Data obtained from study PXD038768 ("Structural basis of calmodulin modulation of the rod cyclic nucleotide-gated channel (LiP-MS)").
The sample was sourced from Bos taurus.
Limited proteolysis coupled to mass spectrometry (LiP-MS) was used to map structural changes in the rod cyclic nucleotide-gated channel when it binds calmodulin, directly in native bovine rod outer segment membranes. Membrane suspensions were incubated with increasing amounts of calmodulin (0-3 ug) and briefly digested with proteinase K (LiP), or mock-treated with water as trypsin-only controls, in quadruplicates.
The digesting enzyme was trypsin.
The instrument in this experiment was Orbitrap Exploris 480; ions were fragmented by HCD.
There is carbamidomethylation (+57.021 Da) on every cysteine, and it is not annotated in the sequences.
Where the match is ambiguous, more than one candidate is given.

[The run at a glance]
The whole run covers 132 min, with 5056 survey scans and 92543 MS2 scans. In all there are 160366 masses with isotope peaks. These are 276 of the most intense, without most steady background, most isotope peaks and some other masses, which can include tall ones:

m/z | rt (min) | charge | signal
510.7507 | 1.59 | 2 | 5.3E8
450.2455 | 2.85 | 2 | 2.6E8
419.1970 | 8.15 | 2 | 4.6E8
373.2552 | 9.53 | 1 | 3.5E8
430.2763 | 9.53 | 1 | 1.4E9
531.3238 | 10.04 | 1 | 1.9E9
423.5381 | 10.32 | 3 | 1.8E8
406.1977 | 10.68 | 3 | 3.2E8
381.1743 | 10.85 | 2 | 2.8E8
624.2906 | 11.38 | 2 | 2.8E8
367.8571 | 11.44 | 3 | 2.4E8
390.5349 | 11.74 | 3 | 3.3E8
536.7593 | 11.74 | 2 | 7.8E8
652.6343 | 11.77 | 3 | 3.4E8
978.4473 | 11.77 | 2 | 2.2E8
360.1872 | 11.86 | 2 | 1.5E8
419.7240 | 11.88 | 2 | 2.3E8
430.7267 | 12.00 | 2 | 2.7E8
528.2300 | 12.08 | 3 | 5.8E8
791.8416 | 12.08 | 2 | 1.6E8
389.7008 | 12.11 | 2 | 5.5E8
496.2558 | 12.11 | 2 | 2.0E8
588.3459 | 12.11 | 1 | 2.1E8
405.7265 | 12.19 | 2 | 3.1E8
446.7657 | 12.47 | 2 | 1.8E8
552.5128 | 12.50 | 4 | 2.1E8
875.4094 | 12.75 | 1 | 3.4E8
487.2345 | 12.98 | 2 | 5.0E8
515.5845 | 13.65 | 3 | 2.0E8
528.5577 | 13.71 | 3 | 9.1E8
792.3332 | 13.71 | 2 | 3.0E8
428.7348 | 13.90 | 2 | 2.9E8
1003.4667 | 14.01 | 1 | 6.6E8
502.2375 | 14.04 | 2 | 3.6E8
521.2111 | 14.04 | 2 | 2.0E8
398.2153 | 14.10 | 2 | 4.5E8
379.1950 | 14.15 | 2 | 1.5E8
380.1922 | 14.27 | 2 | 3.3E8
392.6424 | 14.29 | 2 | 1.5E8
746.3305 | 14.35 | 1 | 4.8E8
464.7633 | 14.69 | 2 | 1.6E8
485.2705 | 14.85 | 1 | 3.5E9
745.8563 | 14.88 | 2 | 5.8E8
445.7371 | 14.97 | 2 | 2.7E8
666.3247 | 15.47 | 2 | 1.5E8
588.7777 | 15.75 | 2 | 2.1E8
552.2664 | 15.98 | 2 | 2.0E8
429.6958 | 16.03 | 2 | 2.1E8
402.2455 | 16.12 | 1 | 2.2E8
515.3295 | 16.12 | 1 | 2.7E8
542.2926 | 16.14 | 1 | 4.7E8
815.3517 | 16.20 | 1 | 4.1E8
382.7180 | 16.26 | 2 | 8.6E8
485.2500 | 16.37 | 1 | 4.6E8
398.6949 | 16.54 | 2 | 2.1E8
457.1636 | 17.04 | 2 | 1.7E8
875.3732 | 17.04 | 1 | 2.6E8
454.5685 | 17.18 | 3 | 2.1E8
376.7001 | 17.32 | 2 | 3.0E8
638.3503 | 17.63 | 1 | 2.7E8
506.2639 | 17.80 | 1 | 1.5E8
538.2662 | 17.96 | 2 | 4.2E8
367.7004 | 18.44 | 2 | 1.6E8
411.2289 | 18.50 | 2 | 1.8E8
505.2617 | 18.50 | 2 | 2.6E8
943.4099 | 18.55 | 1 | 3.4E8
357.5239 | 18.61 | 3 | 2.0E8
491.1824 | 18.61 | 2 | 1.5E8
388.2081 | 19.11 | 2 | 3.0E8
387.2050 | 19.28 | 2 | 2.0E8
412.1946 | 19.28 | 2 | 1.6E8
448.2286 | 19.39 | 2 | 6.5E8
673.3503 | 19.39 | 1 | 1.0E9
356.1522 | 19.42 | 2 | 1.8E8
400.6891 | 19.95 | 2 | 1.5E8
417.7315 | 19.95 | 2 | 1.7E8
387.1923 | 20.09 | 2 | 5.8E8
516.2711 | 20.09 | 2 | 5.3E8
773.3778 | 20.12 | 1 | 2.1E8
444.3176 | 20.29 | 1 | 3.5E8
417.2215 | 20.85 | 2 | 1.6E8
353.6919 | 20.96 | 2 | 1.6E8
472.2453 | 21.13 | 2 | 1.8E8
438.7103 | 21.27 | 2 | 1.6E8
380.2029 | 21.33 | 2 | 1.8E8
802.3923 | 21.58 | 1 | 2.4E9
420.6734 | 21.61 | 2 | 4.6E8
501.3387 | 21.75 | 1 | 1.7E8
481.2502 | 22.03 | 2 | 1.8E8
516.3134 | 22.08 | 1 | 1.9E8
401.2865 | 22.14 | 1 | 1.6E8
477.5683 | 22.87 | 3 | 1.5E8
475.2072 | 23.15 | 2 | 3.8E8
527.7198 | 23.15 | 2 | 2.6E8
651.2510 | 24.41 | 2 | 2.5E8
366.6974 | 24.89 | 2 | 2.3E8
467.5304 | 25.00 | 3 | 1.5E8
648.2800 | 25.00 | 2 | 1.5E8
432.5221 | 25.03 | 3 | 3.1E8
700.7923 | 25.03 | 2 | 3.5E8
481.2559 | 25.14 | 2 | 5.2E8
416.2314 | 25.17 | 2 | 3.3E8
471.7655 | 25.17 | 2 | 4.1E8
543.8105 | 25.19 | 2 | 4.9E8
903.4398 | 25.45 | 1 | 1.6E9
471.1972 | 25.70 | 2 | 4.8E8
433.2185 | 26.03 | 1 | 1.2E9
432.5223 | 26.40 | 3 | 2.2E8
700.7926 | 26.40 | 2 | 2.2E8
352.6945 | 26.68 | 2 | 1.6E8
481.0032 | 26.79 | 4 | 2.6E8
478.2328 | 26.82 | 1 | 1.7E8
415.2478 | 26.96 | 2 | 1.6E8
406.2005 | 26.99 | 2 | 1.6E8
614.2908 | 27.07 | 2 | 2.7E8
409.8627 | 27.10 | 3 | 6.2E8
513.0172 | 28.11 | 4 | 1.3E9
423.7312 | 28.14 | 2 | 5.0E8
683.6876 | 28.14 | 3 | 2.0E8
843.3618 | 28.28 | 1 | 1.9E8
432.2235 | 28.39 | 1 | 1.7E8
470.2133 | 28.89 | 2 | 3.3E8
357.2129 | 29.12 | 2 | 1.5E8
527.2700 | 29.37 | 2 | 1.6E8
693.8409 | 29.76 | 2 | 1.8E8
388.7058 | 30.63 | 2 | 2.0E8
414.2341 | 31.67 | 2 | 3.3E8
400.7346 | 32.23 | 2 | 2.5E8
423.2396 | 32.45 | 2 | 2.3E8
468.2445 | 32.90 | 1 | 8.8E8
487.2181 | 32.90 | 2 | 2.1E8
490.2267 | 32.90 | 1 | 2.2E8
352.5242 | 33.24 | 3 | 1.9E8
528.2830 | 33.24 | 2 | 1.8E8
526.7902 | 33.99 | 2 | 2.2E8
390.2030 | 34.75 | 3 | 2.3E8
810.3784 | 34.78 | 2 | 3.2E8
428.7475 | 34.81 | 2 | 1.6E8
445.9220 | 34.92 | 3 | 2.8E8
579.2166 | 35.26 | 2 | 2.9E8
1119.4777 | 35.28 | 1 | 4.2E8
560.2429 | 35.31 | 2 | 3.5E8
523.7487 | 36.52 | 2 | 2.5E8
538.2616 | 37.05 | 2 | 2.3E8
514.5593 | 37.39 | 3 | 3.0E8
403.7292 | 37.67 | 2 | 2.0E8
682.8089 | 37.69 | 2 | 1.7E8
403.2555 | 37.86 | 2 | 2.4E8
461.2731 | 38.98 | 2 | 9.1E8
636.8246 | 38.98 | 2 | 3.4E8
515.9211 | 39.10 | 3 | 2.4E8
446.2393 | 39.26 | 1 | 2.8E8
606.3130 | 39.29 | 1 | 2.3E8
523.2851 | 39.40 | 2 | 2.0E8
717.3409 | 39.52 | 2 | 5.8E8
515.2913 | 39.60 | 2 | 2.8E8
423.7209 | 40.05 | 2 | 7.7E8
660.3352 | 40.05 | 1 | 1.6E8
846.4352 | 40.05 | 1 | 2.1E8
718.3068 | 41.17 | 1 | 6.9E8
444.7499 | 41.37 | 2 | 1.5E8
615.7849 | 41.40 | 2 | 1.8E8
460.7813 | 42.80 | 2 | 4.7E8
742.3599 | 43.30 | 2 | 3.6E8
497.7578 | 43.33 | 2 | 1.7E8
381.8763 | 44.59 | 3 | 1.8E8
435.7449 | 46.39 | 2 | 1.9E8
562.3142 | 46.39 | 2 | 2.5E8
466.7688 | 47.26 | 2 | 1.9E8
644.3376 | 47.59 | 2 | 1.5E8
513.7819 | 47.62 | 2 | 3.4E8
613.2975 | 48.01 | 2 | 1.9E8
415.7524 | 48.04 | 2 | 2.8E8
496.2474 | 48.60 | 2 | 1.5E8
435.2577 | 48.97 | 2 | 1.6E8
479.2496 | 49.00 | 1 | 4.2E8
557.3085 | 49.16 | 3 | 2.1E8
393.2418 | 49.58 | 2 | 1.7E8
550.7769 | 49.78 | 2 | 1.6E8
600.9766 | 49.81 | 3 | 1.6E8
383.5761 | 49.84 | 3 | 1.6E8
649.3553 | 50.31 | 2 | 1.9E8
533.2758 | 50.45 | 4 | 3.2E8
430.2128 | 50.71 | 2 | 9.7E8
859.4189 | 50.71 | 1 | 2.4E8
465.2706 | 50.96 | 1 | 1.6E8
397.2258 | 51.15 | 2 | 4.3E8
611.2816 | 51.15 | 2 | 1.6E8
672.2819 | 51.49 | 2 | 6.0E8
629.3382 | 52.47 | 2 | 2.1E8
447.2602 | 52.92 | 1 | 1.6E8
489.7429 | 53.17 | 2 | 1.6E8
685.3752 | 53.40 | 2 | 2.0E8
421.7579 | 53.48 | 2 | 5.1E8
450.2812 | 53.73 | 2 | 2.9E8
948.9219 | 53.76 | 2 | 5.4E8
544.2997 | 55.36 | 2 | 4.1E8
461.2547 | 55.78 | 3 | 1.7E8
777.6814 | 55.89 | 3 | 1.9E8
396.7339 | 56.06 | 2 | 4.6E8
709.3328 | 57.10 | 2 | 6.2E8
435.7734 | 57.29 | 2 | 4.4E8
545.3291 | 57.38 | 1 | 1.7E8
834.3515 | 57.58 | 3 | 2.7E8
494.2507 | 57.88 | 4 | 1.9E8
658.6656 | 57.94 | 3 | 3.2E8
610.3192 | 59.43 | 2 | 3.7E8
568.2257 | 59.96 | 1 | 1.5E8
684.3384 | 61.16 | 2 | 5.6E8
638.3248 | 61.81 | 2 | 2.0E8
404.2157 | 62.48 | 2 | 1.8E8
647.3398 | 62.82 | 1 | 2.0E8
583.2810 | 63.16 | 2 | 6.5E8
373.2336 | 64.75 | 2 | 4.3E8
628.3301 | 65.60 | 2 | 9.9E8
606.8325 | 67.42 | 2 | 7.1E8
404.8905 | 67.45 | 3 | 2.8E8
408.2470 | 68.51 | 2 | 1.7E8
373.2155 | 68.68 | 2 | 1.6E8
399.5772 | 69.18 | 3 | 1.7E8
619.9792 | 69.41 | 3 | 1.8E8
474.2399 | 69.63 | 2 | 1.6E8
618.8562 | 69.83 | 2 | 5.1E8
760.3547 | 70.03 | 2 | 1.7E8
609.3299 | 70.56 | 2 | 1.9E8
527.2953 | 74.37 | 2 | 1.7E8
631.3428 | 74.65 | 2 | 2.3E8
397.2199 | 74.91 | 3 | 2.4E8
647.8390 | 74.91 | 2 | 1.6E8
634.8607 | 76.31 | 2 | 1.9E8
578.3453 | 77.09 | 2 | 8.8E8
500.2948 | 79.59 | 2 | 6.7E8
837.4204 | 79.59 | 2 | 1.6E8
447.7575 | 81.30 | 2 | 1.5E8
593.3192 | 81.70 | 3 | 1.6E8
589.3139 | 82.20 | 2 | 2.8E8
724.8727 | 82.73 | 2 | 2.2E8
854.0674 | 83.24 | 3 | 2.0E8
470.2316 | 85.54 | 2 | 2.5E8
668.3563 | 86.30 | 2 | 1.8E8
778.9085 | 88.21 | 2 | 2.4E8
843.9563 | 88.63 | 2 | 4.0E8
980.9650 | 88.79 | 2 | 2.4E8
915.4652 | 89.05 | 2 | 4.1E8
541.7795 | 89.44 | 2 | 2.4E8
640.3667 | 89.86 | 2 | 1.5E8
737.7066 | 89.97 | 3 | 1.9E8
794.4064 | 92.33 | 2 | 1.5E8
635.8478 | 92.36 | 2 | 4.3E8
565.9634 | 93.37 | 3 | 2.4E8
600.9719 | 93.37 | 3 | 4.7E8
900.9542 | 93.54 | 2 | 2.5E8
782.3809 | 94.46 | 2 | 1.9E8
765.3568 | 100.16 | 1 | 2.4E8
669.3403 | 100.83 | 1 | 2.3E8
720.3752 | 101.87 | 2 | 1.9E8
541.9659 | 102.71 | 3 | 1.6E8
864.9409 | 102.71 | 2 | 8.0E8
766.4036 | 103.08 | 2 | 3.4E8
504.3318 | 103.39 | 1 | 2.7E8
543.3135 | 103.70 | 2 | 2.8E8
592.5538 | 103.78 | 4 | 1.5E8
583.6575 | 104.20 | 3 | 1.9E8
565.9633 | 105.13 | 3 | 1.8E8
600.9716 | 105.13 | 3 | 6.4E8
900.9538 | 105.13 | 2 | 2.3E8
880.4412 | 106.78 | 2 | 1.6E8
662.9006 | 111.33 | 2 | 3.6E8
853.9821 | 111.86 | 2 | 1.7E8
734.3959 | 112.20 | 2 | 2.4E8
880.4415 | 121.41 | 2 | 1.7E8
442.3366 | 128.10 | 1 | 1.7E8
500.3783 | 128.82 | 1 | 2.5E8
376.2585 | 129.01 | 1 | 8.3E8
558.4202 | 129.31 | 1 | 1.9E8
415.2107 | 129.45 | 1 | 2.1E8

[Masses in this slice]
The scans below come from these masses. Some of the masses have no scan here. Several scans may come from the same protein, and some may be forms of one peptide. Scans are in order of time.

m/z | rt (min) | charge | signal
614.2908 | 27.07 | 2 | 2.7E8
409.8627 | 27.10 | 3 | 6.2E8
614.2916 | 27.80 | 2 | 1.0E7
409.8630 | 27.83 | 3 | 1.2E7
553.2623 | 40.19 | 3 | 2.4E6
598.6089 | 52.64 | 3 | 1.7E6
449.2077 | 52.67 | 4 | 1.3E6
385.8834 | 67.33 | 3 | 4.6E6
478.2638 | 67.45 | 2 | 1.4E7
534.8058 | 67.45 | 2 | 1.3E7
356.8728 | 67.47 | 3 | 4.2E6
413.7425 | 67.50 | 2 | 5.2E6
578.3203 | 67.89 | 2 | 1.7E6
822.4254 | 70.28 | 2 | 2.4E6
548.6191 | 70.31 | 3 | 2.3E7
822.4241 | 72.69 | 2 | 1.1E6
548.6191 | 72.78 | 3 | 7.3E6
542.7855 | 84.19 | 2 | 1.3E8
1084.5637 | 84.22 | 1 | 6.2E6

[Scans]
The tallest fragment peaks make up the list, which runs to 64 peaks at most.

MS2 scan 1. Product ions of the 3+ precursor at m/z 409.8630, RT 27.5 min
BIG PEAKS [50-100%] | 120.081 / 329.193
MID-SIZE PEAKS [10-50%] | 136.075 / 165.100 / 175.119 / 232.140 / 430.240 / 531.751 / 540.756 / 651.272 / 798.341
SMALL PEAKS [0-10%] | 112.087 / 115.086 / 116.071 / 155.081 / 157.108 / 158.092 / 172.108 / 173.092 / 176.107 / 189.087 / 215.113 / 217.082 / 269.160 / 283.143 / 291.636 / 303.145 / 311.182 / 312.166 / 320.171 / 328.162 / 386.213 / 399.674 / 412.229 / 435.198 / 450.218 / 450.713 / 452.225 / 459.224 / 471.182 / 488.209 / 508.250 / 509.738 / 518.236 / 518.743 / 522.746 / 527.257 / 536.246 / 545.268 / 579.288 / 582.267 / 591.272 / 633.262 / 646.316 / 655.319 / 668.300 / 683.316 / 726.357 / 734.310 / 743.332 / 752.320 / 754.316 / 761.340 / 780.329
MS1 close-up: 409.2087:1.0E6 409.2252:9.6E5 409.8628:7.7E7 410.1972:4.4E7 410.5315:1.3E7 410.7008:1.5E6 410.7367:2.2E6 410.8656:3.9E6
ID: FYRDTDTPGR
Probability correct: 0.99
Fragment ions:
175.119  y1
232.140  y2
329.193  y3
165.100  y3^2+
430.240  y4
545.268  y5
646.316  y6
761.340  y7
459.224  y8^2+
540.756  y9^2+
582.267  b4
291.636  b4^2+
683.316  b5
798.341  b6
399.674  b6^2+
157.108  y1-H2O
158.092  y1-NH3
215.113  y2-NH3
311.182  y3-H2O
312.166  y3-NH3
412.229  y4-H2O
527.257  y5-H2O
743.332  y7-H2O
450.713  y8-NH3^2+
531.751  y9-H2O^2+
780.329  b6-H2O
283.143  a2
655.319  a5
155.081  int(PG)
189.087  int(DT-CO)
217.082  int(DT)
320.171  int(YR)
435.198  int(YRD)
488.209  int(RDTD)
536.246  int(YRDT)
112.087  imm(R-NH3)
120.081  imm(F)
136.075  imm(Y)

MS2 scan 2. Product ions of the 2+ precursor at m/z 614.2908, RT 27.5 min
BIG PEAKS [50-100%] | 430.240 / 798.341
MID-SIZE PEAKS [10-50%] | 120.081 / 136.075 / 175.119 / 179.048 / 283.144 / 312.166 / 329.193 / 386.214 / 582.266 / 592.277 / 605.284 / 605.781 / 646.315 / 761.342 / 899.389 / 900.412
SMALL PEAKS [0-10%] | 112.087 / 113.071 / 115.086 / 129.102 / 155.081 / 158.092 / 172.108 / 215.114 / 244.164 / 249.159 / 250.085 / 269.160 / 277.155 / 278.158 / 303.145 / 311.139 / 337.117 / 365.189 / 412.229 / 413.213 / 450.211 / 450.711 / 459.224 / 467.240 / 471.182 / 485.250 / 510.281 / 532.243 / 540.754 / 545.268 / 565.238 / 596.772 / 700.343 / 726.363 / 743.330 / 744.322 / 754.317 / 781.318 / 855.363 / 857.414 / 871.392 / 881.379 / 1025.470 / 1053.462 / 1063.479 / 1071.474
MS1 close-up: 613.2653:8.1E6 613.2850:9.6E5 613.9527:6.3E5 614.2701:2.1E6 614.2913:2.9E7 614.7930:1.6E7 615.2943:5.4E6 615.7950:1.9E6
Same neutral mass as scan 1, in a different charge state and at about the same time. Recurring here: that scan's y1, y3, y4, y5, y6, y7, y8^2+ and y9^2+.
ID: FYRDTDTPGR
Probability correct: 0.99
Fragment ions:
175.119  y1
329.193  y3
430.240  y4
545.268  y5
646.315  y6
761.342  y7
459.224  y8^2+
540.754  y9^2+
311.139  b2
467.240  b3
582.266  b4
798.341  b6
899.389  b7
1053.462  b9
158.092  y1-NH3
215.114  y2-NH3
312.166  y3-NH3
412.229  y4-H2O
413.213  y4-NH3
743.330  y7-H2O
744.322  y7-NH3
900.412  y8-NH3
450.711  y8-NH3^2+
1063.479  y9-NH3
532.243  y9-NH3^2+
450.211  b3-NH3
565.238  b4-NH3
781.318  b6-NH3
881.379  b7-H2O
283.144  a2
871.392  a7
1025.470  a9
605.284  precursor-H2O^2+
605.781  precursor-NH3^2+
155.081  int(PG)
112.087  imm(R-NH3)
120.081  imm(F)
136.075  imm(Y)

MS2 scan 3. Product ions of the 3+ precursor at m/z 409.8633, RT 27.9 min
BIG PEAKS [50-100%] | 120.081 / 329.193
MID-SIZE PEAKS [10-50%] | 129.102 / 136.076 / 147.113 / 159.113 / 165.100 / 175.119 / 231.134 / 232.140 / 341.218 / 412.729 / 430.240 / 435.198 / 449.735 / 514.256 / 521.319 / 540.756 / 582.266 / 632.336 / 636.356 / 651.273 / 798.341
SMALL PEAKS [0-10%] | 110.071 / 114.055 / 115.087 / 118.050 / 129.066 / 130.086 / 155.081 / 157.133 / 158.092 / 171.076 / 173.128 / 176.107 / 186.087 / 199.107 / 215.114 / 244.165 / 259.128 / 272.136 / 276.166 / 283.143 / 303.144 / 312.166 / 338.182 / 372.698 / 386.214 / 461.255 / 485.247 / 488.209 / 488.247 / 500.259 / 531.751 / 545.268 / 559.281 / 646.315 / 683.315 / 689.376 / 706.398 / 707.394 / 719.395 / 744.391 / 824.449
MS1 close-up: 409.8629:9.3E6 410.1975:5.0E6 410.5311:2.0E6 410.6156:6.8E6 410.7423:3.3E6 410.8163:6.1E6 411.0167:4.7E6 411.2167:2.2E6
Same precursor as scan 1 and at about the same time. Recurring here: that scan's y1, y2, y3, y3^2+, y4, y5, y6 and y9^2+.
ID: FYRDTDTPGR
Probability correct: 0.99
Fragment ions:
175.119  y1
232.140  y2
329.193  y3
165.100  y3^2+
430.240  y4
545.268  y5
646.315  y6
540.756  y9^2+
582.266  b4
683.315  b5
798.341  b6
158.092  y1-NH3
215.114  y2-NH3
312.166  y3-NH3
531.751  y9-H2O^2+
283.143  a2
155.081  int(PG)
199.107  int(TP)
272.136  int(RD)
435.198  int(YRD)
488.209  int(RDTD)
120.081  imm(F)
136.076  imm(Y)

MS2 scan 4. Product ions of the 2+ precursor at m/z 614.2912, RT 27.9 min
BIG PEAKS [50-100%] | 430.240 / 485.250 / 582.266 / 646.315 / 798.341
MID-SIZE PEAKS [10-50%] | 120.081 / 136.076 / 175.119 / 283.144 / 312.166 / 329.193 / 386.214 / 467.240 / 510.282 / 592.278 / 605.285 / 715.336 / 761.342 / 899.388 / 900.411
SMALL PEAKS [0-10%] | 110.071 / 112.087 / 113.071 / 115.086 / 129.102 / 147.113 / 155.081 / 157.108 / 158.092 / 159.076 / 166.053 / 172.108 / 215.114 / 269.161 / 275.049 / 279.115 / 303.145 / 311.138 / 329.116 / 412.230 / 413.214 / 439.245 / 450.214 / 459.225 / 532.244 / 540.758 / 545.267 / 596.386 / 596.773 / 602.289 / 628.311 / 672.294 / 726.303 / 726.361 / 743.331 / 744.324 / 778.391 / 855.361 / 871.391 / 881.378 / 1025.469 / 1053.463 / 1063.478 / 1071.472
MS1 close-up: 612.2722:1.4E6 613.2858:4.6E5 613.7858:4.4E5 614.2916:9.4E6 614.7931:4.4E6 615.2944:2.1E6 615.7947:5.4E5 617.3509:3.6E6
The same neutral mass as scan 3, in a different charge state and at about the same time. Shared peaks include that scan's b4, b6, y1, y3, y4, y5, y6 and y9^2+.
ID: FYRDTDTPGR
Probability correct: 0.99
Fragment ions:
175.119  y1
329.193  y3
430.240  y4
545.267  y5
646.315  y6
761.342  y7
459.225  y8^2+
540.758  y9^2+
311.138  b2
467.240  b3
582.266  b4
798.341  b6
899.388  b7
1053.463  b9
157.108  y1-H2O
158.092  y1-NH3
215.114  y2-NH3
312.166  y3-NH3
412.230  y4-H2O
413.214  y4-NH3
743.331  y7-H2O
900.411  y8-NH3
1063.478  y9-NH3
532.244  y9-NH3^2+
450.214  b3-NH3
881.378  b7-H2O
283.144  a2
439.245  a3
871.391  a7
1025.469  a9
605.285  precursor-H2O^2+
155.081  int(PG)
112.087  imm(R-NH3)
120.081  imm(F)
136.076  imm(Y)

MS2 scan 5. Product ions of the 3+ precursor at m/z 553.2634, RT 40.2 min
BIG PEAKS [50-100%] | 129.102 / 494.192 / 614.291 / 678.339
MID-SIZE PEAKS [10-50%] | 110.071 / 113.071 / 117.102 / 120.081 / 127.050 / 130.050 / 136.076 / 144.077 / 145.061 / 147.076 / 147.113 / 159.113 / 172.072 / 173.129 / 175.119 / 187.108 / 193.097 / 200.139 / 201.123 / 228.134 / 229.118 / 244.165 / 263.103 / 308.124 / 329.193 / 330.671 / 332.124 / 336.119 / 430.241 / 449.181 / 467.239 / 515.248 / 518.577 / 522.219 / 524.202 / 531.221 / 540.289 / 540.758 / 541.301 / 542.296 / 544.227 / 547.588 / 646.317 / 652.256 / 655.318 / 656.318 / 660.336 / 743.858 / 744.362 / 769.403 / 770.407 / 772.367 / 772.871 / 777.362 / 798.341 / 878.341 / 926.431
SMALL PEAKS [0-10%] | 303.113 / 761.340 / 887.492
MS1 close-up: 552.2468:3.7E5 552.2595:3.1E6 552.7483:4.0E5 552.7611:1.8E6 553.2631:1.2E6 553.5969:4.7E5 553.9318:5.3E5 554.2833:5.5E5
Relative to scan 3, the neutral mass is about 430.20 Da heavier. Recurring here: scan 3's y1, y3, y4, y6 and y9^2+.
ID: NGMKFYRDTDTPGR
Probability correct: 0.99
Fragment ions:
175.119  y1
329.193  y3
430.241  y4
646.317  y6
761.340  y7
540.758  y9^2+
614.291  y10^2+
678.339  y11^2+
743.858  y12^2+
772.367  y13^2+
515.248  y13^3+
172.072  b2
303.113  b3
144.077  a2
547.588  precursor-NH3^3+
467.239  int(FYR)
120.081  imm(F)
136.076  imm(Y)
744.362  y12^2+ 13C
772.871  y13^2+ 13C

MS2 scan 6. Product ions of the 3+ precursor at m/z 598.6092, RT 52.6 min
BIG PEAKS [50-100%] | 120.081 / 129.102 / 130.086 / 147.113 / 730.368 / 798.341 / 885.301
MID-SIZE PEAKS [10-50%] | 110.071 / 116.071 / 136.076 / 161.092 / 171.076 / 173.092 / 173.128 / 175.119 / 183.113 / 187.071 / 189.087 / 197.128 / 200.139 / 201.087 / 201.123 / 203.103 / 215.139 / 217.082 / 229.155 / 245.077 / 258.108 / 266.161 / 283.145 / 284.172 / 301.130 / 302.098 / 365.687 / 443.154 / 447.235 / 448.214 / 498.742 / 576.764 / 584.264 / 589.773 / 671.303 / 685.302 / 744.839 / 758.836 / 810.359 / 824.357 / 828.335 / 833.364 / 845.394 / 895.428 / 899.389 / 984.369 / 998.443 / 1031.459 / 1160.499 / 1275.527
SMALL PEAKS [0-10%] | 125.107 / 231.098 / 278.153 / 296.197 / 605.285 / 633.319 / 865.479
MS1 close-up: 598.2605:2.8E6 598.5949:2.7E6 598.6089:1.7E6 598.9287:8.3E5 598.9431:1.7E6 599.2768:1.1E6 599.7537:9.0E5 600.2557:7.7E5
Relative to scan 3, the neutral mass is about 566.24 Da heavier. The peaks in common include that scan's b6. Moved by the same mass, divided by the ion's charge: that scan's y3 to 895.428 (y7 here), y3^2+ to 448.214 (y7^2+ here).
ID: FYRDTDTPGRCFMK
Probability correct: 0.90
Fragment ions:
147.113  y1
278.153  y2
895.428  y7
448.214  y7^2+
498.742  y8^2+
798.341  b6
899.389  b7
605.285  b10^2+
685.302  b11^2+
758.836  b12^2+
824.357  b13^2+
129.102  y1-H2O
130.086  y1-NH3
283.145  a2
120.081  imm(F)
136.076  imm(Y)

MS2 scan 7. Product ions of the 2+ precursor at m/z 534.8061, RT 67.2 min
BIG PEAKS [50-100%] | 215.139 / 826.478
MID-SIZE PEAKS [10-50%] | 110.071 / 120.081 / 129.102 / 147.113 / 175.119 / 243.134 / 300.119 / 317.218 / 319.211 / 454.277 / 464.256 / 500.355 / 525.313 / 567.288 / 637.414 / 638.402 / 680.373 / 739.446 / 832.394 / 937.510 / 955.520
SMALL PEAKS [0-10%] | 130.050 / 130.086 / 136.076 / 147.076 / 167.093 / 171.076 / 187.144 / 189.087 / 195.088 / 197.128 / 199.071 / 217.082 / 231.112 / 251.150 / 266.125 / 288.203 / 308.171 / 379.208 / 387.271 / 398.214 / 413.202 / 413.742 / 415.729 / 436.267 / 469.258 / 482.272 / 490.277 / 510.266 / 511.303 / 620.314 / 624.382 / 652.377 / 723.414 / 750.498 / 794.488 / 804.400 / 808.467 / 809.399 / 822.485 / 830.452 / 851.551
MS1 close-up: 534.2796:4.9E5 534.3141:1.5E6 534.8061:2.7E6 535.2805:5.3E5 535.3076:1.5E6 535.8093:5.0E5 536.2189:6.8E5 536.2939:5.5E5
ID: LESTLAHGLK
Probability correct: 0.99
Fragment ions:
147.113  y1
317.218  y3
454.277  y4
525.313  y5
638.402  y6
739.446  y7
826.478  y8
413.742  y8^2+
955.520  y9
243.134  b2
129.102  y1-H2O
130.086  y1-NH3
436.267  y4-H2O
808.467  y8-H2O
937.510  y9-H2O
469.258  y9-H2O^2+
413.202  b4-H2O
215.139  a2
167.093  int(HG-CO)
171.076  int(ST-H2O)
189.087  int(ST)
195.088  int(HG)
199.071  int(ES-H2O)
217.082  int(ES)
266.125  int(AHG)
308.171  int(HGL)
379.208  int(LAHG)
110.071  imm(H)

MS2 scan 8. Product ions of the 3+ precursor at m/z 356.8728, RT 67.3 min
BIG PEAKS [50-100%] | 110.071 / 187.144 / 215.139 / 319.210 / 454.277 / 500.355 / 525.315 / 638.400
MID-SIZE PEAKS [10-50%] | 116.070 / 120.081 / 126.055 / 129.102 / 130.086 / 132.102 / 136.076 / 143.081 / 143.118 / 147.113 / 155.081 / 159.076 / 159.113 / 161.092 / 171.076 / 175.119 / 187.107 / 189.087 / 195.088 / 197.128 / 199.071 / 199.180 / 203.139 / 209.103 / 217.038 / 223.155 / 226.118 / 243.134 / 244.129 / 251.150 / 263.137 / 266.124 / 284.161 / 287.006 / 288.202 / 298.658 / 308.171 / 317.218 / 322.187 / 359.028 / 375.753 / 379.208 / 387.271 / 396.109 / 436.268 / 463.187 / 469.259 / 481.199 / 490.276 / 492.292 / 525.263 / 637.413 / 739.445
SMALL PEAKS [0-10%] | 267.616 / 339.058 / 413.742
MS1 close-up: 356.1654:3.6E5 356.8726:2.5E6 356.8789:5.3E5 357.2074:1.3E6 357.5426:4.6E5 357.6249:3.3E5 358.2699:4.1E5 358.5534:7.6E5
The same neutral mass as scan 7, at another charge and at about the same time. Recurring here: that scan's b2, y1, y3, y4, y5, y6, y7 and y8^2+.
ID: LESTLAHGLK
Probability correct: 0.99
Fragment ions:
147.113  y1
317.218  y3
159.113  y3^2+
454.277  y4
525.315  y5
638.400  y6
739.445  y7
413.742  y8^2+
243.134  b2
129.102  y1-H2O
130.086  y1-NH3
436.268  y4-H2O
469.259  y9-H2O^2+
215.139  a2
266.124  int(AHG)
308.171  int(HGL)
322.187  int(LAH)
379.208  int(LAHG)
110.071  imm(H)

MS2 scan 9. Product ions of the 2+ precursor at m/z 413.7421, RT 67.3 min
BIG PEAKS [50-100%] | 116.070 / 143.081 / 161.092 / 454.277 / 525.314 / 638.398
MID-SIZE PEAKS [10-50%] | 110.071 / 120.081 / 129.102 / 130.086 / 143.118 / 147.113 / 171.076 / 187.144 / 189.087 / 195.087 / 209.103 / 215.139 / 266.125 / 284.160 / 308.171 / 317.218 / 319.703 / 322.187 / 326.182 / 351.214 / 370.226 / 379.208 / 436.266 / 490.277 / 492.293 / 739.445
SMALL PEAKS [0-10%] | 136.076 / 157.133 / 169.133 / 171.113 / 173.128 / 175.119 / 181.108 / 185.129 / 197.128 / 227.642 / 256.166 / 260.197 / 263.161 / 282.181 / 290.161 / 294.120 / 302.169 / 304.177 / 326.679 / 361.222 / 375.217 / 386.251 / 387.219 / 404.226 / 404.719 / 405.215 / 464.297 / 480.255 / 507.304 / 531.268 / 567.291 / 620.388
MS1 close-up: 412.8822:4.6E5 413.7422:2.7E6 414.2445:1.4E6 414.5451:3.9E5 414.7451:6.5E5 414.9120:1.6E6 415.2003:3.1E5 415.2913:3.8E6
Against scan 8, this peptide measures about 242.13 Da lighter. The two peak together, so the shorter may have broken off the longer in the ion source. Recurring here: that scan's y1, y3, y4, y5, y6 and y7.
ID: STLAHGLK
Probability correct: 0.99
Fragment ions:
147.113  y1
260.197  y2
317.218  y3
454.277  y4
227.642  y4^2+
525.314  y5
263.161  y5^2+
638.398  y6
319.703  y6^2+
739.445  y7
370.226  y7^2+
189.087  b2
302.169  b3
567.291  b6
129.102  y1-H2O
130.086  y1-NH3
436.266  y4-H2O
361.222  y7-H2O^2+
171.076  b2-H2O
284.160  b3-H2O
161.092  a2
143.118  int(GL-CO)
157.133  int(LA-CO)
171.113  int(GL)
181.108  int(AH-CO)
185.129  int(LA)
187.144  int(TL-CO)
195.087  int(HG)
197.128  int(TL-H2O)
209.103  int(AH)
215.139  int(TL)
266.125  int(AHG)
308.171  int(HGL)
322.187  int(LAH)
379.208  int(LAHG)
110.071  imm(H)

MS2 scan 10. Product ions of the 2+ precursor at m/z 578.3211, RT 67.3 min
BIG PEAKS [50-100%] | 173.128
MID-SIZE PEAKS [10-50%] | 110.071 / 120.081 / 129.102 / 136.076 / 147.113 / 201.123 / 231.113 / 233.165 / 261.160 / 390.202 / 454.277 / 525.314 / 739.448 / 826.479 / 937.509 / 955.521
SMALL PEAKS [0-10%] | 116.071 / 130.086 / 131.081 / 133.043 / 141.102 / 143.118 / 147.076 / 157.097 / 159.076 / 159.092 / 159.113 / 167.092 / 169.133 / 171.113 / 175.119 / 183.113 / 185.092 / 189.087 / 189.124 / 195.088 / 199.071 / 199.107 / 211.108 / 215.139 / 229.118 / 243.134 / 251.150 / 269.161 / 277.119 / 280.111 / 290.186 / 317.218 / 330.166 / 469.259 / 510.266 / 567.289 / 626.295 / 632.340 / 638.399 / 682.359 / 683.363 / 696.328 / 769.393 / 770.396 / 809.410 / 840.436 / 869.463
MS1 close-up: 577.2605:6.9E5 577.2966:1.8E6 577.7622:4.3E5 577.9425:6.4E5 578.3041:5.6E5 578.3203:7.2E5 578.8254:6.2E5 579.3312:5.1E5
Relative to scan 7, this peptide measures about 87.03 Da heavier. Shared peaks include scan 7's y1, y3, y4, y5, y6, y7, y8 and y9. Moved by the same mass: scan 7's b2 to 330.166 (b3 here).
ID: SLESTLAHGLK
Probability correct: 0.99
Fragment ions:
147.113  y1
317.218  y3
454.277  y4
525.314  y5
638.399  y6
739.448  y7
826.479  y8
955.521  y9
201.123  b2
330.166  b3
129.102  y1-H2O
130.086  y1-NH3
937.509  y9-H2O
469.259  y9-H2O^2+
183.113  b2-H2O
173.128  a2
143.118  int(GL-CO)
167.092  int(HG-CO)
171.113  int(GL)
189.087  int(ST)
195.088  int(HG)
215.139  int(TL)
243.134  int(LE)
110.071  imm(H)

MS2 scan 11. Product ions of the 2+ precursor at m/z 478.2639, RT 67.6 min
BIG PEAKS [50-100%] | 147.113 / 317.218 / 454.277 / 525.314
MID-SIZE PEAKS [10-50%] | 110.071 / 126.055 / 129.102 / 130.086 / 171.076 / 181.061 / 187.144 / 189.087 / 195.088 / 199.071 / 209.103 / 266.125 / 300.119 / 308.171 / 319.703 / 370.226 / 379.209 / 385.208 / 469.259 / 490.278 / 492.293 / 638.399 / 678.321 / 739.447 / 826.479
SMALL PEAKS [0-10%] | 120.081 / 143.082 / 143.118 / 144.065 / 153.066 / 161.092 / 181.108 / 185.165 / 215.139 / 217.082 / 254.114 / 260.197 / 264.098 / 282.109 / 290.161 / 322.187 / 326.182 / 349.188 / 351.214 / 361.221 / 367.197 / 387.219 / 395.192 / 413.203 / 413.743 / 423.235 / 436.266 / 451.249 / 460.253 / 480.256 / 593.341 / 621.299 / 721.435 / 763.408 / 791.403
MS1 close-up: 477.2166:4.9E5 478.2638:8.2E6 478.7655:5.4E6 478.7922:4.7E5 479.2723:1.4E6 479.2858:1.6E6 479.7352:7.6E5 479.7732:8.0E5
Relative to scan 8, the neutral mass is about 113.08 Da lighter. The two peak together, so the shorter may have broken off the longer in the ion source. The peaks in common include that scan's y1, y3, y4, y5, y6, y7 and y8^2+.
ID: ESTLAHGLK
Probability correct: 0.99
Fragment ions:
147.113  y1
260.197  y2
317.218  y3
454.277  y4
525.314  y5
638.399  y6
319.703  y6^2+
739.447  y7
370.226  y7^2+
826.479  y8
413.743  y8^2+
217.082  b2
129.102  y1-H2O
130.086  y1-NH3
436.266  y4-H2O
721.435  y7-H2O
361.221  y7-H2O^2+
199.071  b2-H2O
300.119  b3-H2O
413.203  b4-H2O
621.299  b6-H2O
678.321  b7-H2O
791.403  b8-H2O
189.087  a2
469.259  precursor-H2O^2+
181.108  int(AH-CO)
187.144  int(TL-CO)
195.088  int(HG)
209.103  int(AH)
215.139  int(TL)
266.125  int(AHG)
308.171  int(HGL)
322.187  int(LAH)
379.209  int(LAHG)
423.235  int(TLAH)
110.071  imm(H)

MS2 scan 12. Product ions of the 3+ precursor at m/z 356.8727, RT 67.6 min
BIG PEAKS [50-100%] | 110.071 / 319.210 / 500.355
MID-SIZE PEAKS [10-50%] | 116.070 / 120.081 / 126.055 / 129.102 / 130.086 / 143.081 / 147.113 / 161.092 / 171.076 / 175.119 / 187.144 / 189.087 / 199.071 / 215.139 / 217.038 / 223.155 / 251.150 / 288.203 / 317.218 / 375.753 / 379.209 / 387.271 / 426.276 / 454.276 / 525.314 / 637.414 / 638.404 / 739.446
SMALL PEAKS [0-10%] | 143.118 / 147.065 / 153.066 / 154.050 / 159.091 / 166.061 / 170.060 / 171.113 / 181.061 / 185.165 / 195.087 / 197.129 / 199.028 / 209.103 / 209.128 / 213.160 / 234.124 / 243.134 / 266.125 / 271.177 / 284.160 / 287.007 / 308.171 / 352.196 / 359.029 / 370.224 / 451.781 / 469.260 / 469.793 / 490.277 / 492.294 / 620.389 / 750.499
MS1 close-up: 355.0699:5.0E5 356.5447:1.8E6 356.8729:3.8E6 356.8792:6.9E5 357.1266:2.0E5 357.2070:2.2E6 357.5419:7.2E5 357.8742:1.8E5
Same precursor as scan 8 and at about the same time. Shared peaks include scan 8's b2, y1, y3, y4, y5, y6 and y7.
ID: LESTLAHGLK
Probability correct: 0.99
Fragment ions:
147.113  y1
317.218  y3
454.276  y4
525.314  y5
638.404  y6
739.446  y7
370.224  y7^2+
243.134  b2
129.102  y1-H2O
130.086  y1-NH3
469.260  y9-H2O^2+
215.139  a2
266.125  int(AHG)
308.171  int(HGL)
379.209  int(LAHG)
110.071  imm(H)

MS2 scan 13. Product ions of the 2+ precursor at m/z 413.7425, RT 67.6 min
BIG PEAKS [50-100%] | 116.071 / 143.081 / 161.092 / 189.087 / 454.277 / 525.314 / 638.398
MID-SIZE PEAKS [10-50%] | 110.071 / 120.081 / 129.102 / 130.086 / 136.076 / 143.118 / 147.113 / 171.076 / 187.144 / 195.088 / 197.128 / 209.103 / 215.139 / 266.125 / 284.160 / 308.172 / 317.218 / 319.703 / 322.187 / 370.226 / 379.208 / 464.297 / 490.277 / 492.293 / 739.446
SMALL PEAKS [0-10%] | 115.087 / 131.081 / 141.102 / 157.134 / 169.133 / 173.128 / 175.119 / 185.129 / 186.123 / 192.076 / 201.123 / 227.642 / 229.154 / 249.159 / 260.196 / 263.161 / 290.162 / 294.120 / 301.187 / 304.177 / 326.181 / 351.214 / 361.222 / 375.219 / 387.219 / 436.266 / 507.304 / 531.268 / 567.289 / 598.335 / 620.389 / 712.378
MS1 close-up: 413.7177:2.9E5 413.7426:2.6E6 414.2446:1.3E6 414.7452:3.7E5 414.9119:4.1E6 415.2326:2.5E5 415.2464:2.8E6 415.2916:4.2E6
The same precursor as scan 9 and at about the same time. Recurring here: that scan's y4, y4^2+, y5, y5^2+, y6, y6^2+, y7 and y7^2+.
ID: STLAHGLK
Probability correct: 0.99
Fragment ions:
147.113  y1
260.196  y2
317.218  y3
454.277  y4
227.642  y4^2+
525.314  y5
263.161  y5^2+
638.398  y6
319.703  y6^2+
739.446  y7
370.226  y7^2+
189.087  b2
567.289  b6
129.102  y1-H2O
130.086  y1-NH3
436.266  y4-H2O
361.222  y7-H2O^2+
171.076  b2-H2O
284.160  b3-H2O
161.092  a2
157.134  int(LA-CO)
185.129  int(LA)
187.144  int(TL-CO)
195.088  int(HG)
197.128  int(TL-H2O)
209.103  int(AH)
215.139  int(TL)
266.125  int(AHG)
308.172  int(HGL)
322.187  int(LAH)
379.208  int(LAHG)
110.071  imm(H)

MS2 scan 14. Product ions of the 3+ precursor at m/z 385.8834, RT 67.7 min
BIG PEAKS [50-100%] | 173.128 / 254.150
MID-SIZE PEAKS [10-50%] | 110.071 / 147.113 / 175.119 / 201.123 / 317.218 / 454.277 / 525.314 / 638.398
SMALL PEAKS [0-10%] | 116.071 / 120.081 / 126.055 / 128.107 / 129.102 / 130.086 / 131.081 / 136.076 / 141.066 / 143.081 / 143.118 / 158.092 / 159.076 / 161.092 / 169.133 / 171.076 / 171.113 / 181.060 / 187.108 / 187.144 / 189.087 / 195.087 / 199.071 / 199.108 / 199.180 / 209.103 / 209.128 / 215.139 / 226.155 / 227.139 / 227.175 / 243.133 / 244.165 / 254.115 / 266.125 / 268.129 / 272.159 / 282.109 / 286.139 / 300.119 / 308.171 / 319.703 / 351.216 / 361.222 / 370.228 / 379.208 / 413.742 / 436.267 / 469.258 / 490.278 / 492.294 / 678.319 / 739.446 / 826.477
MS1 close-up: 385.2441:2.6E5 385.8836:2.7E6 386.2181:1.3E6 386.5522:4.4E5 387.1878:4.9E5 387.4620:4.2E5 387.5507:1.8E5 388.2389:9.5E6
Same neutral mass as scan 10, at another charge and at about the same time. Recurring here: that scan's b2, y1, y3, y4, y5, y6, y7 and y8.
ID: SLESTLAHGLK
Probability correct: 0.99
Fragment ions:
147.113  y1
317.218  y3
454.277  y4
525.314  y5
638.398  y6
319.703  y6^2+
739.446  y7
370.228  y7^2+
826.477  y8
413.742  y8^2+
201.123  b2
129.102  y1-H2O
130.086  y1-NH3
436.267  y4-H2O
361.222  y7-H2O^2+
469.258  y9-H2O^2+
173.128  a2
143.118  int(GL-CO)
161.092  int(ST-CO)
171.076  int(ST-H2O)
171.113  int(GL)
187.144  int(TL-CO)
189.087  int(ST)
195.087  int(HG)
209.103  int(AH)
215.139  int(TL)
243.133  int(LE)
266.125  int(AHG)
308.171  int(HGL)
379.208  int(LAHG)
110.071  imm(H)

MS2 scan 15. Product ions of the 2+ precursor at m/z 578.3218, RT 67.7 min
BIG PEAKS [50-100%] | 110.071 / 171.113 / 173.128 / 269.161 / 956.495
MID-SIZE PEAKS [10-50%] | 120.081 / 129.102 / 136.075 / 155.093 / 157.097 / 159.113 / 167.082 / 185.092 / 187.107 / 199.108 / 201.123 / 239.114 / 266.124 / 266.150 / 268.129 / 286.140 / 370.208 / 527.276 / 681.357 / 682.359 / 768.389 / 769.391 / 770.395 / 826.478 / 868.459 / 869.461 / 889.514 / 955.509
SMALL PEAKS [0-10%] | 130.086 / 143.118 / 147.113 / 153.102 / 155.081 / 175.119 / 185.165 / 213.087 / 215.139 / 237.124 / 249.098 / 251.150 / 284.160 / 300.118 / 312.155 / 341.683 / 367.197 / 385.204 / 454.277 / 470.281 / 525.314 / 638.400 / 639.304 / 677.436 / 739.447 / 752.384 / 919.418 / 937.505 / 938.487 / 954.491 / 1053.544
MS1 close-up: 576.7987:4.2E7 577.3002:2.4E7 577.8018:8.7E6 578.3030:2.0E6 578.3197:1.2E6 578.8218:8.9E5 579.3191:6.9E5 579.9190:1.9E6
The same neutral mass as scan 14, in a different charge state and at about the same time. Shared peaks include scan 14's b2, y1, y4, y5, y6, y7 and y8.
ID: SLESTLAHGLK
Probability correct: 0.98
Fragment ions:
147.113  y1
454.277  y4
525.314  y5
638.400  y6
739.447  y7
826.478  y8
201.123  b2
129.102  y1-H2O
130.086  y1-NH3
937.505  y9-H2O
938.487  y9-NH3
312.155  b3-H2O
173.128  a2
266.124  int(AHG)
110.071  imm(H)

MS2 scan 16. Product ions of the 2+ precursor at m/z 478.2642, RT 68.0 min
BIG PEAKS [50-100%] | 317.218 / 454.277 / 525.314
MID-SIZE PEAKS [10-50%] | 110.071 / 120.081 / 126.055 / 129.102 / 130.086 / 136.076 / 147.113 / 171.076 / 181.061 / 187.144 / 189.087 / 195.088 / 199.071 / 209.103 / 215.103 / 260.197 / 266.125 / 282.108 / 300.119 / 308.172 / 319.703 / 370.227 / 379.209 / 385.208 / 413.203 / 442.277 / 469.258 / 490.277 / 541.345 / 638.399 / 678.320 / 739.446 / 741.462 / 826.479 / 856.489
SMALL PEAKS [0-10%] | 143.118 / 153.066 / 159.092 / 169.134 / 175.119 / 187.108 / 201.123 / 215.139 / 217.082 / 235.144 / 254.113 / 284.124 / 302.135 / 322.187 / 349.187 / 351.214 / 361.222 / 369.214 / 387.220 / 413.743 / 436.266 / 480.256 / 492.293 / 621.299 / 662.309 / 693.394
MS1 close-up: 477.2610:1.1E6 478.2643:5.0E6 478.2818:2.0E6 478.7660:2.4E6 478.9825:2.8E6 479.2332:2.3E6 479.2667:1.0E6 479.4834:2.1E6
Same precursor as scan 11 and at about the same time. The peaks in common include scan 11's y4, y5, y6, y6^2+, y7, y7^2+, y8 and y8^2+.
ID: ESTLAHGLK
Probability correct: 0.99
Fragment ions:
147.113  y1
260.197  y2
317.218  y3
454.277  y4
525.314  y5
638.399  y6
319.703  y6^2+
739.446  y7
370.227  y7^2+
826.479  y8
413.743  y8^2+
217.082  b2
129.102  y1-H2O
130.086  y1-NH3
436.266  y4-H2O
361.222  y7-H2O^2+
199.071  b2-H2O
300.119  b3-H2O
413.203  b4-H2O
621.299  b6-H2O
678.320  b7-H2O
189.087  a2
469.258  precursor-H2O^2+
187.144  int(TL-CO)
195.088  int(HG)
209.103  int(AH)
215.139  int(TL)
266.125  int(AHG)
308.172  int(HGL)
322.187  int(LAH)
379.209  int(LAHG)
110.071  imm(H)

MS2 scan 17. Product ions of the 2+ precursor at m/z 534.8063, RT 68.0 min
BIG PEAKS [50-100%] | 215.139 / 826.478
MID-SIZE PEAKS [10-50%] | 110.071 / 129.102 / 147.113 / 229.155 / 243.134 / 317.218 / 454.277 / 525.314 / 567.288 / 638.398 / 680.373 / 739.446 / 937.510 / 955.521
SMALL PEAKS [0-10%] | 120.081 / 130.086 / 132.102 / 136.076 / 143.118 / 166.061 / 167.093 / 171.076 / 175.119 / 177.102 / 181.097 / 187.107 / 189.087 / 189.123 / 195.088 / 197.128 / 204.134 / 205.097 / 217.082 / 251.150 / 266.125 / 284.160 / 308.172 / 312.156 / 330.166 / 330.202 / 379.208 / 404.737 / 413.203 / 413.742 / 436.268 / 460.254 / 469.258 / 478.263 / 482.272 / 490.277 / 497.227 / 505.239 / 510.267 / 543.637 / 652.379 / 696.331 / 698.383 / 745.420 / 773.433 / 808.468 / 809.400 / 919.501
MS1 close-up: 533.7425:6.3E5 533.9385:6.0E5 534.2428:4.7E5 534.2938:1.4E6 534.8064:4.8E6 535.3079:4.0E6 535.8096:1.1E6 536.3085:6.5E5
The same precursor as scan 7. Recurring here: scan 7's y3, y4, y5, y6, y7, y8, y8^2+ and y9.
ID: LESTLAHGLK
Probability correct: 0.99
Fragment ions:
147.113  y1
317.218  y3
454.277  y4
525.314  y5
638.398  y6
739.446  y7
826.478  y8
413.742  y8^2+
955.521  y9
478.263  y9^2+
243.134  b2
330.166  b3
129.102  y1-H2O
130.086  y1-NH3
436.268  y4-H2O
808.468  y8-H2O
404.737  y8-H2O^2+
937.510  y9-H2O
469.258  y9-H2O^2+
312.156  b3-H2O
413.203  b4-H2O
215.139  a2
167.093  int(HG-CO)
171.076  int(ST-H2O)
189.087  int(ST)
195.088  int(HG)
217.082  int(ES)
266.125  int(AHG)
308.172  int(HGL)
379.208  int(LAHG)
110.071  imm(H)

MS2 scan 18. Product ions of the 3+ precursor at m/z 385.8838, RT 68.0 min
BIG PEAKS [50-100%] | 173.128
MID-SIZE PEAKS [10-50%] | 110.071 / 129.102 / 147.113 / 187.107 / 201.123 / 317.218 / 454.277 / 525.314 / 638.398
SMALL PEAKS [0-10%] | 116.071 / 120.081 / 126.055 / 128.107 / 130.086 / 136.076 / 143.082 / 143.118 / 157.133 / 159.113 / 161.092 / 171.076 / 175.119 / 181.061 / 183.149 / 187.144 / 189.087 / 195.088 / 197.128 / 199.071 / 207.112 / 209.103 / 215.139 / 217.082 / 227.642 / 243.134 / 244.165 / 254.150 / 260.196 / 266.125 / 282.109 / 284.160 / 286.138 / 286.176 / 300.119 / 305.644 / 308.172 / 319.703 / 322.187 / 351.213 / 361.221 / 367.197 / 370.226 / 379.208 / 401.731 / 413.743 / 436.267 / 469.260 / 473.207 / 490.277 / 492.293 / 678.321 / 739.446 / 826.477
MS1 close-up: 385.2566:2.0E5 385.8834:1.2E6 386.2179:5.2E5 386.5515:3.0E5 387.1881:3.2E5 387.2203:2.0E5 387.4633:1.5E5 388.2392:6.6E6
The same neutral mass as scan 15, at another charge and at about the same time. The peaks in common include scan 15's b2, y1, y4, y5, y6, y7 and y8.
ID: SLESTLAHGLK
Probability correct: 0.99
Fragment ions:
147.113  y1
260.196  y2
317.218  y3
159.113  y3^2+
454.277  y4
227.642  y4^2+
525.314  y5
638.398  y6
319.703  y6^2+
739.446  y7
370.226  y7^2+
826.477  y8
413.743  y8^2+
201.123  b2
129.102  y1-H2O
130.086  y1-NH3
436.267  y4-H2O
361.221  y7-H2O^2+
469.260  y9-H2O^2+
173.128  a2
161.092  int(ST-CO)
171.076  int(ST-H2O)
187.144  int(TL-CO)
189.087  int(ST)
195.088  int(HG)
197.128  int(TL-H2O)
199.071  int(ES-H2O)
209.103  int(AH)
215.139  int(TL)
217.082  int(ES)
243.134  int(LE)
266.125  int(AHG)
286.176  int(TLA)
308.172  int(HGL)
322.187  int(LAH)
379.208  int(LAHG)
110.071  imm(H)

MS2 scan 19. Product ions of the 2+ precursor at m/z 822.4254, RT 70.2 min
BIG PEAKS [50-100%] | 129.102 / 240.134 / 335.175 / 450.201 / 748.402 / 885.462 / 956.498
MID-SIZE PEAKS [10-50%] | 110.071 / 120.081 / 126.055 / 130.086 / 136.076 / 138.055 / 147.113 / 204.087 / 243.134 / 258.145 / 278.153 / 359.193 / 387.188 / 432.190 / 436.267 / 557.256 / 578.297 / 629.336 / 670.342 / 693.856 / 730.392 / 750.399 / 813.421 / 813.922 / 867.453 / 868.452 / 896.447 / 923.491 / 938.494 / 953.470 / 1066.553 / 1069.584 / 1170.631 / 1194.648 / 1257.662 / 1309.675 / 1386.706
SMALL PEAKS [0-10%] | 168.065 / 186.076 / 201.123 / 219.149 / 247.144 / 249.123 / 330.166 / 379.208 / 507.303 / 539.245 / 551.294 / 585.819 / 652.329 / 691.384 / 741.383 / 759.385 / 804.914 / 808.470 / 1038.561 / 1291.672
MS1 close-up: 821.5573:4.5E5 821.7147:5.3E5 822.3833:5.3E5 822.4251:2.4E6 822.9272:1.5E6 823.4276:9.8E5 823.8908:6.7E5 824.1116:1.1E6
ID: GSLESTLAHGLKN[Deamidated]GMK
Probability correct: 0.99
Fragment ions:
147.113  y1
278.153  y2
335.175  y3
450.201  y4
578.297  y5
691.384  y6
748.402  y7
885.462  y8
956.498  y9
1069.584  y10
1170.631  y11
585.819  y11^2+
1257.662  y12
629.336  y12^2+
1386.706  y13
693.856  y13^2+
750.399  y14^2+
258.145  b3
387.188  b4
759.385  b8
896.447  b9
953.470  b10
1066.553  b11
1194.648  b12
1309.675  b13
129.102  y1-H2O
130.086  y1-NH3
432.190  y4-H2O
240.134  b3-H2O
557.256  b6-H2O
670.342  b7-H2O
741.383  b8-H2O
1291.672  b13-H2O
359.193  a4
868.452  a9
1038.561  a11
813.421  precursor-H2O^2+
201.123  int(SL)
243.134  int(LE)
330.166  int(SLE)
379.208  int(LAHG)
436.267  int(HGLK)
110.071  imm(H)
813.922  precursor-H2O^2+ 13C

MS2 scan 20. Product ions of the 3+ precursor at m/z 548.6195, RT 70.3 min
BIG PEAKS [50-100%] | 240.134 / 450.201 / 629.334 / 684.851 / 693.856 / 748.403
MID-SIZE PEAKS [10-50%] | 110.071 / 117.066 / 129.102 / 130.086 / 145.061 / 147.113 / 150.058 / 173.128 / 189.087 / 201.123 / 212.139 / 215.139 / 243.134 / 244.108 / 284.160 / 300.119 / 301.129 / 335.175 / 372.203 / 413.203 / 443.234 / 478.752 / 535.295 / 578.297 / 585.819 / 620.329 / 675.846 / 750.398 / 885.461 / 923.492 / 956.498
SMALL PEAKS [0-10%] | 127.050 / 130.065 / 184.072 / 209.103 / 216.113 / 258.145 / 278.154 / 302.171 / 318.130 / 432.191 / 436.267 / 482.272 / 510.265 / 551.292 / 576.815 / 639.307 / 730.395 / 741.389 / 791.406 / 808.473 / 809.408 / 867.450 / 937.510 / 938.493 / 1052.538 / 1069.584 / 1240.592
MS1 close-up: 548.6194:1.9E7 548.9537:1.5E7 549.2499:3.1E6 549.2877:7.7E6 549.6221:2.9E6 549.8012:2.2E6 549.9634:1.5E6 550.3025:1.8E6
Same neutral mass as scan 19, at another charge and at about the same time. Shared peaks include that scan's y7, y8, y9, y10, y11^2+, y12^2+, y13^2+ and y14^2+.
ID: GSLESTLAHGLKN[Deamidated]GMK
Probability correct: 0.99
Fragment ions:
147.113  y1
278.154  y2
335.175  y3
450.201  y4
578.297  y5
748.403  y7
885.461  y8
443.234  y8^2+
956.498  y9
478.752  y9^2+
1069.584  y10
535.295  y10^2+
585.819  y11^2+
629.334  y12^2+
693.856  y13^2+
750.398  y14^2+
145.061  b2
258.145  b3
129.102  y1-H2O
130.086  y1-NH3
432.191  y4-H2O
576.815  y11-H2O^2+
620.329  y12-H2O^2+
684.851  y13-H2O^2+
127.050  b2-H2O
240.134  b3-H2O
117.066  a2
173.128  int(SL-CO)
189.087  int(ST)
201.123  int(SL)
209.103  int(AH)
215.139  int(TL)
243.134  int(LE)
284.160  int(STL-H2O)
300.119  int(EST-H2O)
302.171  int(STL)
318.130  int(EST)
436.267  int(HGLK)
110.071  imm(H)

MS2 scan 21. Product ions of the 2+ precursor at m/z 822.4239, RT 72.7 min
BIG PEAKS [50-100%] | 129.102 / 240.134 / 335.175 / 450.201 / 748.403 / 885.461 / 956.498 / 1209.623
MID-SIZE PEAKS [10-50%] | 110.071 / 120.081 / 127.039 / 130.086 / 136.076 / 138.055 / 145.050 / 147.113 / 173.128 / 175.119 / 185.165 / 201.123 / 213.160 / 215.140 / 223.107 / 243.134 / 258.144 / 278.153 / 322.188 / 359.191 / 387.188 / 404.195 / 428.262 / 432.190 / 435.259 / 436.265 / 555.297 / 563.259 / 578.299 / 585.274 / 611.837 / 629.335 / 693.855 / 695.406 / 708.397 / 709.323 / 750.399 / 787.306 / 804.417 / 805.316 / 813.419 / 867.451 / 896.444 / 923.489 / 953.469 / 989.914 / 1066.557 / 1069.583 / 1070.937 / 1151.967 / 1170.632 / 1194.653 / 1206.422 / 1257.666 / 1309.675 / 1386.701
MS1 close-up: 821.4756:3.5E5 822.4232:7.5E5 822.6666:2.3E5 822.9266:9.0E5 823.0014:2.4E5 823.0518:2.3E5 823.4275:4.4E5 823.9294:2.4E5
Same precursor as scan 19, but 3 min later. Recurring here: that scan's y9, y10, y11, y12, y12^2+, y13, y13^2+ and y14^2+.
ID: GSLESTLAHGLKN[Deamidated]GMK
Probability correct: 0.99
Fragment ions:
147.113  y1
278.153  y2
335.175  y3
450.201  y4
578.299  y5
748.403  y7
885.461  y8
956.498  y9
1069.583  y10
1170.632  y11
1257.666  y12
629.335  y12^2+
1386.701  y13
693.855  y13^2+
750.399  y14^2+
258.144  b3
387.188  b4
896.444  b9
953.469  b10
1066.557  b11
1194.653  b12
1309.675  b13
129.102  y1-H2O
130.086  y1-NH3
432.190  y4-H2O
240.134  b3-H2O
359.191  a4
813.419  precursor-H2O^2+
173.128  int(SL-CO)
201.123  int(SL)
215.140  int(TL)
243.134  int(LE)
322.188  int(LAH)
436.265  int(HGLK)
110.071  imm(H)

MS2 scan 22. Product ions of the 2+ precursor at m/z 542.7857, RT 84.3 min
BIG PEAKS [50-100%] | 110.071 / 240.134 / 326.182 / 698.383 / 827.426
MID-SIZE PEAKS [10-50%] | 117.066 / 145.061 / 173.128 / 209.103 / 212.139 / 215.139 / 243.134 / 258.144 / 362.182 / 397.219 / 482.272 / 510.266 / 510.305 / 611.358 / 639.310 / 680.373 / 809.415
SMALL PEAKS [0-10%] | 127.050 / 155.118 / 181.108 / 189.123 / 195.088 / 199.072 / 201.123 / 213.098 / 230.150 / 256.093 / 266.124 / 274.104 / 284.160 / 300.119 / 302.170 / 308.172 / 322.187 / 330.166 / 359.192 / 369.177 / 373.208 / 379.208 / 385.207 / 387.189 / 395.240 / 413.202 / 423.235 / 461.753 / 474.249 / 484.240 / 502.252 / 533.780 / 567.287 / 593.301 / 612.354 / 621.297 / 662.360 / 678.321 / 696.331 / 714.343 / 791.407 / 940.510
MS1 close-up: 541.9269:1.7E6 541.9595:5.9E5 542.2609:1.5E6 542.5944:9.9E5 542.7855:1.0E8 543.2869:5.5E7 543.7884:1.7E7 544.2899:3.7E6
Against scan 21, the neutral mass is about 559.28 Da lighter. Recurring here: that scan's b3 and b4. Shifted by that mass: scan 21's y7 to 189.123 (y2 here), y8 to 326.182 (y3 here), y9 to 397.219 (y4 here), y10 to 510.305 (y5 here), y12 to 698.383 (y7 here).
ID: GSLESTLAHGL
Probability correct: 0.99
Fragment ions:
189.123  y2
326.182  y3
397.219  y4
510.305  y5
698.383  y7
827.426  y8
940.510  y9
145.061  b2
258.144  b3
387.189  b4
308.172  y3-H2O
379.208  y4-H2O
680.373  y7-H2O
809.415  y8-H2O
461.753  y9-H2O^2+
127.050  b2-H2O
240.134  b3-H2O
369.177  b4-H2O
117.066  a2
230.150  a3
359.192  a4
533.780  precursor-H2O^2+
173.128  int(SL-CO)
181.108  int(AH-CO)
195.088  int(HG)
201.123  int(SL)
209.103  int(AH)
215.139  int(TL)
243.134  int(LE)
266.124  int(AHG)
284.160  int(STL-H2O)
302.170  int(STL)
322.187  int(LAH)
330.166  int(SLE)
373.208  int(STLA)
423.235  int(TLAH)
110.071  imm(H)

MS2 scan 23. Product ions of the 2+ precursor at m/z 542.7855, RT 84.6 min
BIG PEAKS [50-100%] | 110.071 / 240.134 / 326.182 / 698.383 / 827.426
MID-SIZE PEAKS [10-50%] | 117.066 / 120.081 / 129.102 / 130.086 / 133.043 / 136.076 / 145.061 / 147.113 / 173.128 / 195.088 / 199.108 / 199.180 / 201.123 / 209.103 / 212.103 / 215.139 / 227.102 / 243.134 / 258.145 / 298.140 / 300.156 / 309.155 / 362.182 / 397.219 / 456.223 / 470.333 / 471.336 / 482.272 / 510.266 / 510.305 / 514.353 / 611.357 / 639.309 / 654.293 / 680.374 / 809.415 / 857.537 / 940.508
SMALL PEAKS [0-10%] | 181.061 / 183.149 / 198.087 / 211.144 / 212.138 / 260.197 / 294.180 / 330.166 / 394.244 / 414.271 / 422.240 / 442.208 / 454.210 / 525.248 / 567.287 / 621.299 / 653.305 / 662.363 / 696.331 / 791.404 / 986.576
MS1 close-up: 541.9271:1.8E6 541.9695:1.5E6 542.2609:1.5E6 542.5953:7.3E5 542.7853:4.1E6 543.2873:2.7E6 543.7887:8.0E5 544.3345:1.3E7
Same precursor as scan 22 and at about the same time. The peaks in common include scan 22's b2, b3, y3, y4, y5, y7, y8 and y9.
ID: GSLESTLAHGL
Probability correct: 0.99
Fragment ions:
326.182  y3
397.219  y4
510.305  y5
698.383  y7
827.426  y8
940.508  y9
145.061  b2
258.145  b3
680.374  y7-H2O
809.415  y8-H2O
240.134  b3-H2O
117.066  a2
173.128  int(SL-CO)
195.088  int(HG)
201.123  int(SL)
209.103  int(AH)
215.139  int(TL)
243.134  int(LE)
330.166  int(SLE)
110.071  imm(H)

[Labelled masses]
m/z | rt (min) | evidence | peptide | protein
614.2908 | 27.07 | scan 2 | FYRDTDTPGR | PRPH2
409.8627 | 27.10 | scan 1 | FYRDTDTPGR | PRPH2
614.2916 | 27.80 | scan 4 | FYRDTDTPGR | PRPH2
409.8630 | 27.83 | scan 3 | FYRDTDTPGR | PRPH2
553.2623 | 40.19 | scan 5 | NGMKFYRDTDTPGR | PRPH2
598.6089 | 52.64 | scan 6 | FYRDTDTPGRCFMK | PRPH2
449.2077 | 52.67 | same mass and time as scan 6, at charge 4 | FYRDTDTPGRCFMK | PRPH2
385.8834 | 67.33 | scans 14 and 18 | SLESTLAHGLK | PRPH2
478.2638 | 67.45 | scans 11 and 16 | ESTLAHGLK | PRPH2
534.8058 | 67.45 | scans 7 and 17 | LESTLAHGLK | PRPH2
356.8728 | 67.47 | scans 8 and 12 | LESTLAHGLK | PRPH2
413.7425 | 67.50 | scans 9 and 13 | STLAHGLK | PRPH2
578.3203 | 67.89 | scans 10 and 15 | SLESTLAHGLK | PRPH2
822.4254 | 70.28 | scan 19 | GSLESTLAHGLKN[Deamidated]GMK | PRPH2
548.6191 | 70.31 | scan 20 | GSLESTLAHGLKN[Deamidated]GMK | PRPH2
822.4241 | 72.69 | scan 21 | GSLESTLAHGLKN[Deamidated]GMK | PRPH2
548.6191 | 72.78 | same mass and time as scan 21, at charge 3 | GSLESTLAHGLKN[Deamidated]GMK | PRPH2
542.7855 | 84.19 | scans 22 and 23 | GSLESTLAHGL | PRPH2
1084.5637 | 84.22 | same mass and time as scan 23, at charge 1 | GSLESTLAHGL | PRPH2

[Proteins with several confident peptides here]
- Scans 1, 2, 3, 4, 5, 6, 7, 8, 9, 10, 11, 12, 13, 14, 15, 16, 17, 18, 19, 20, 21, 22 and 23: 9 peptides of Peripherin-2 (PRPH2, P17810). These scans cover residues 124-153 of its 346 residues.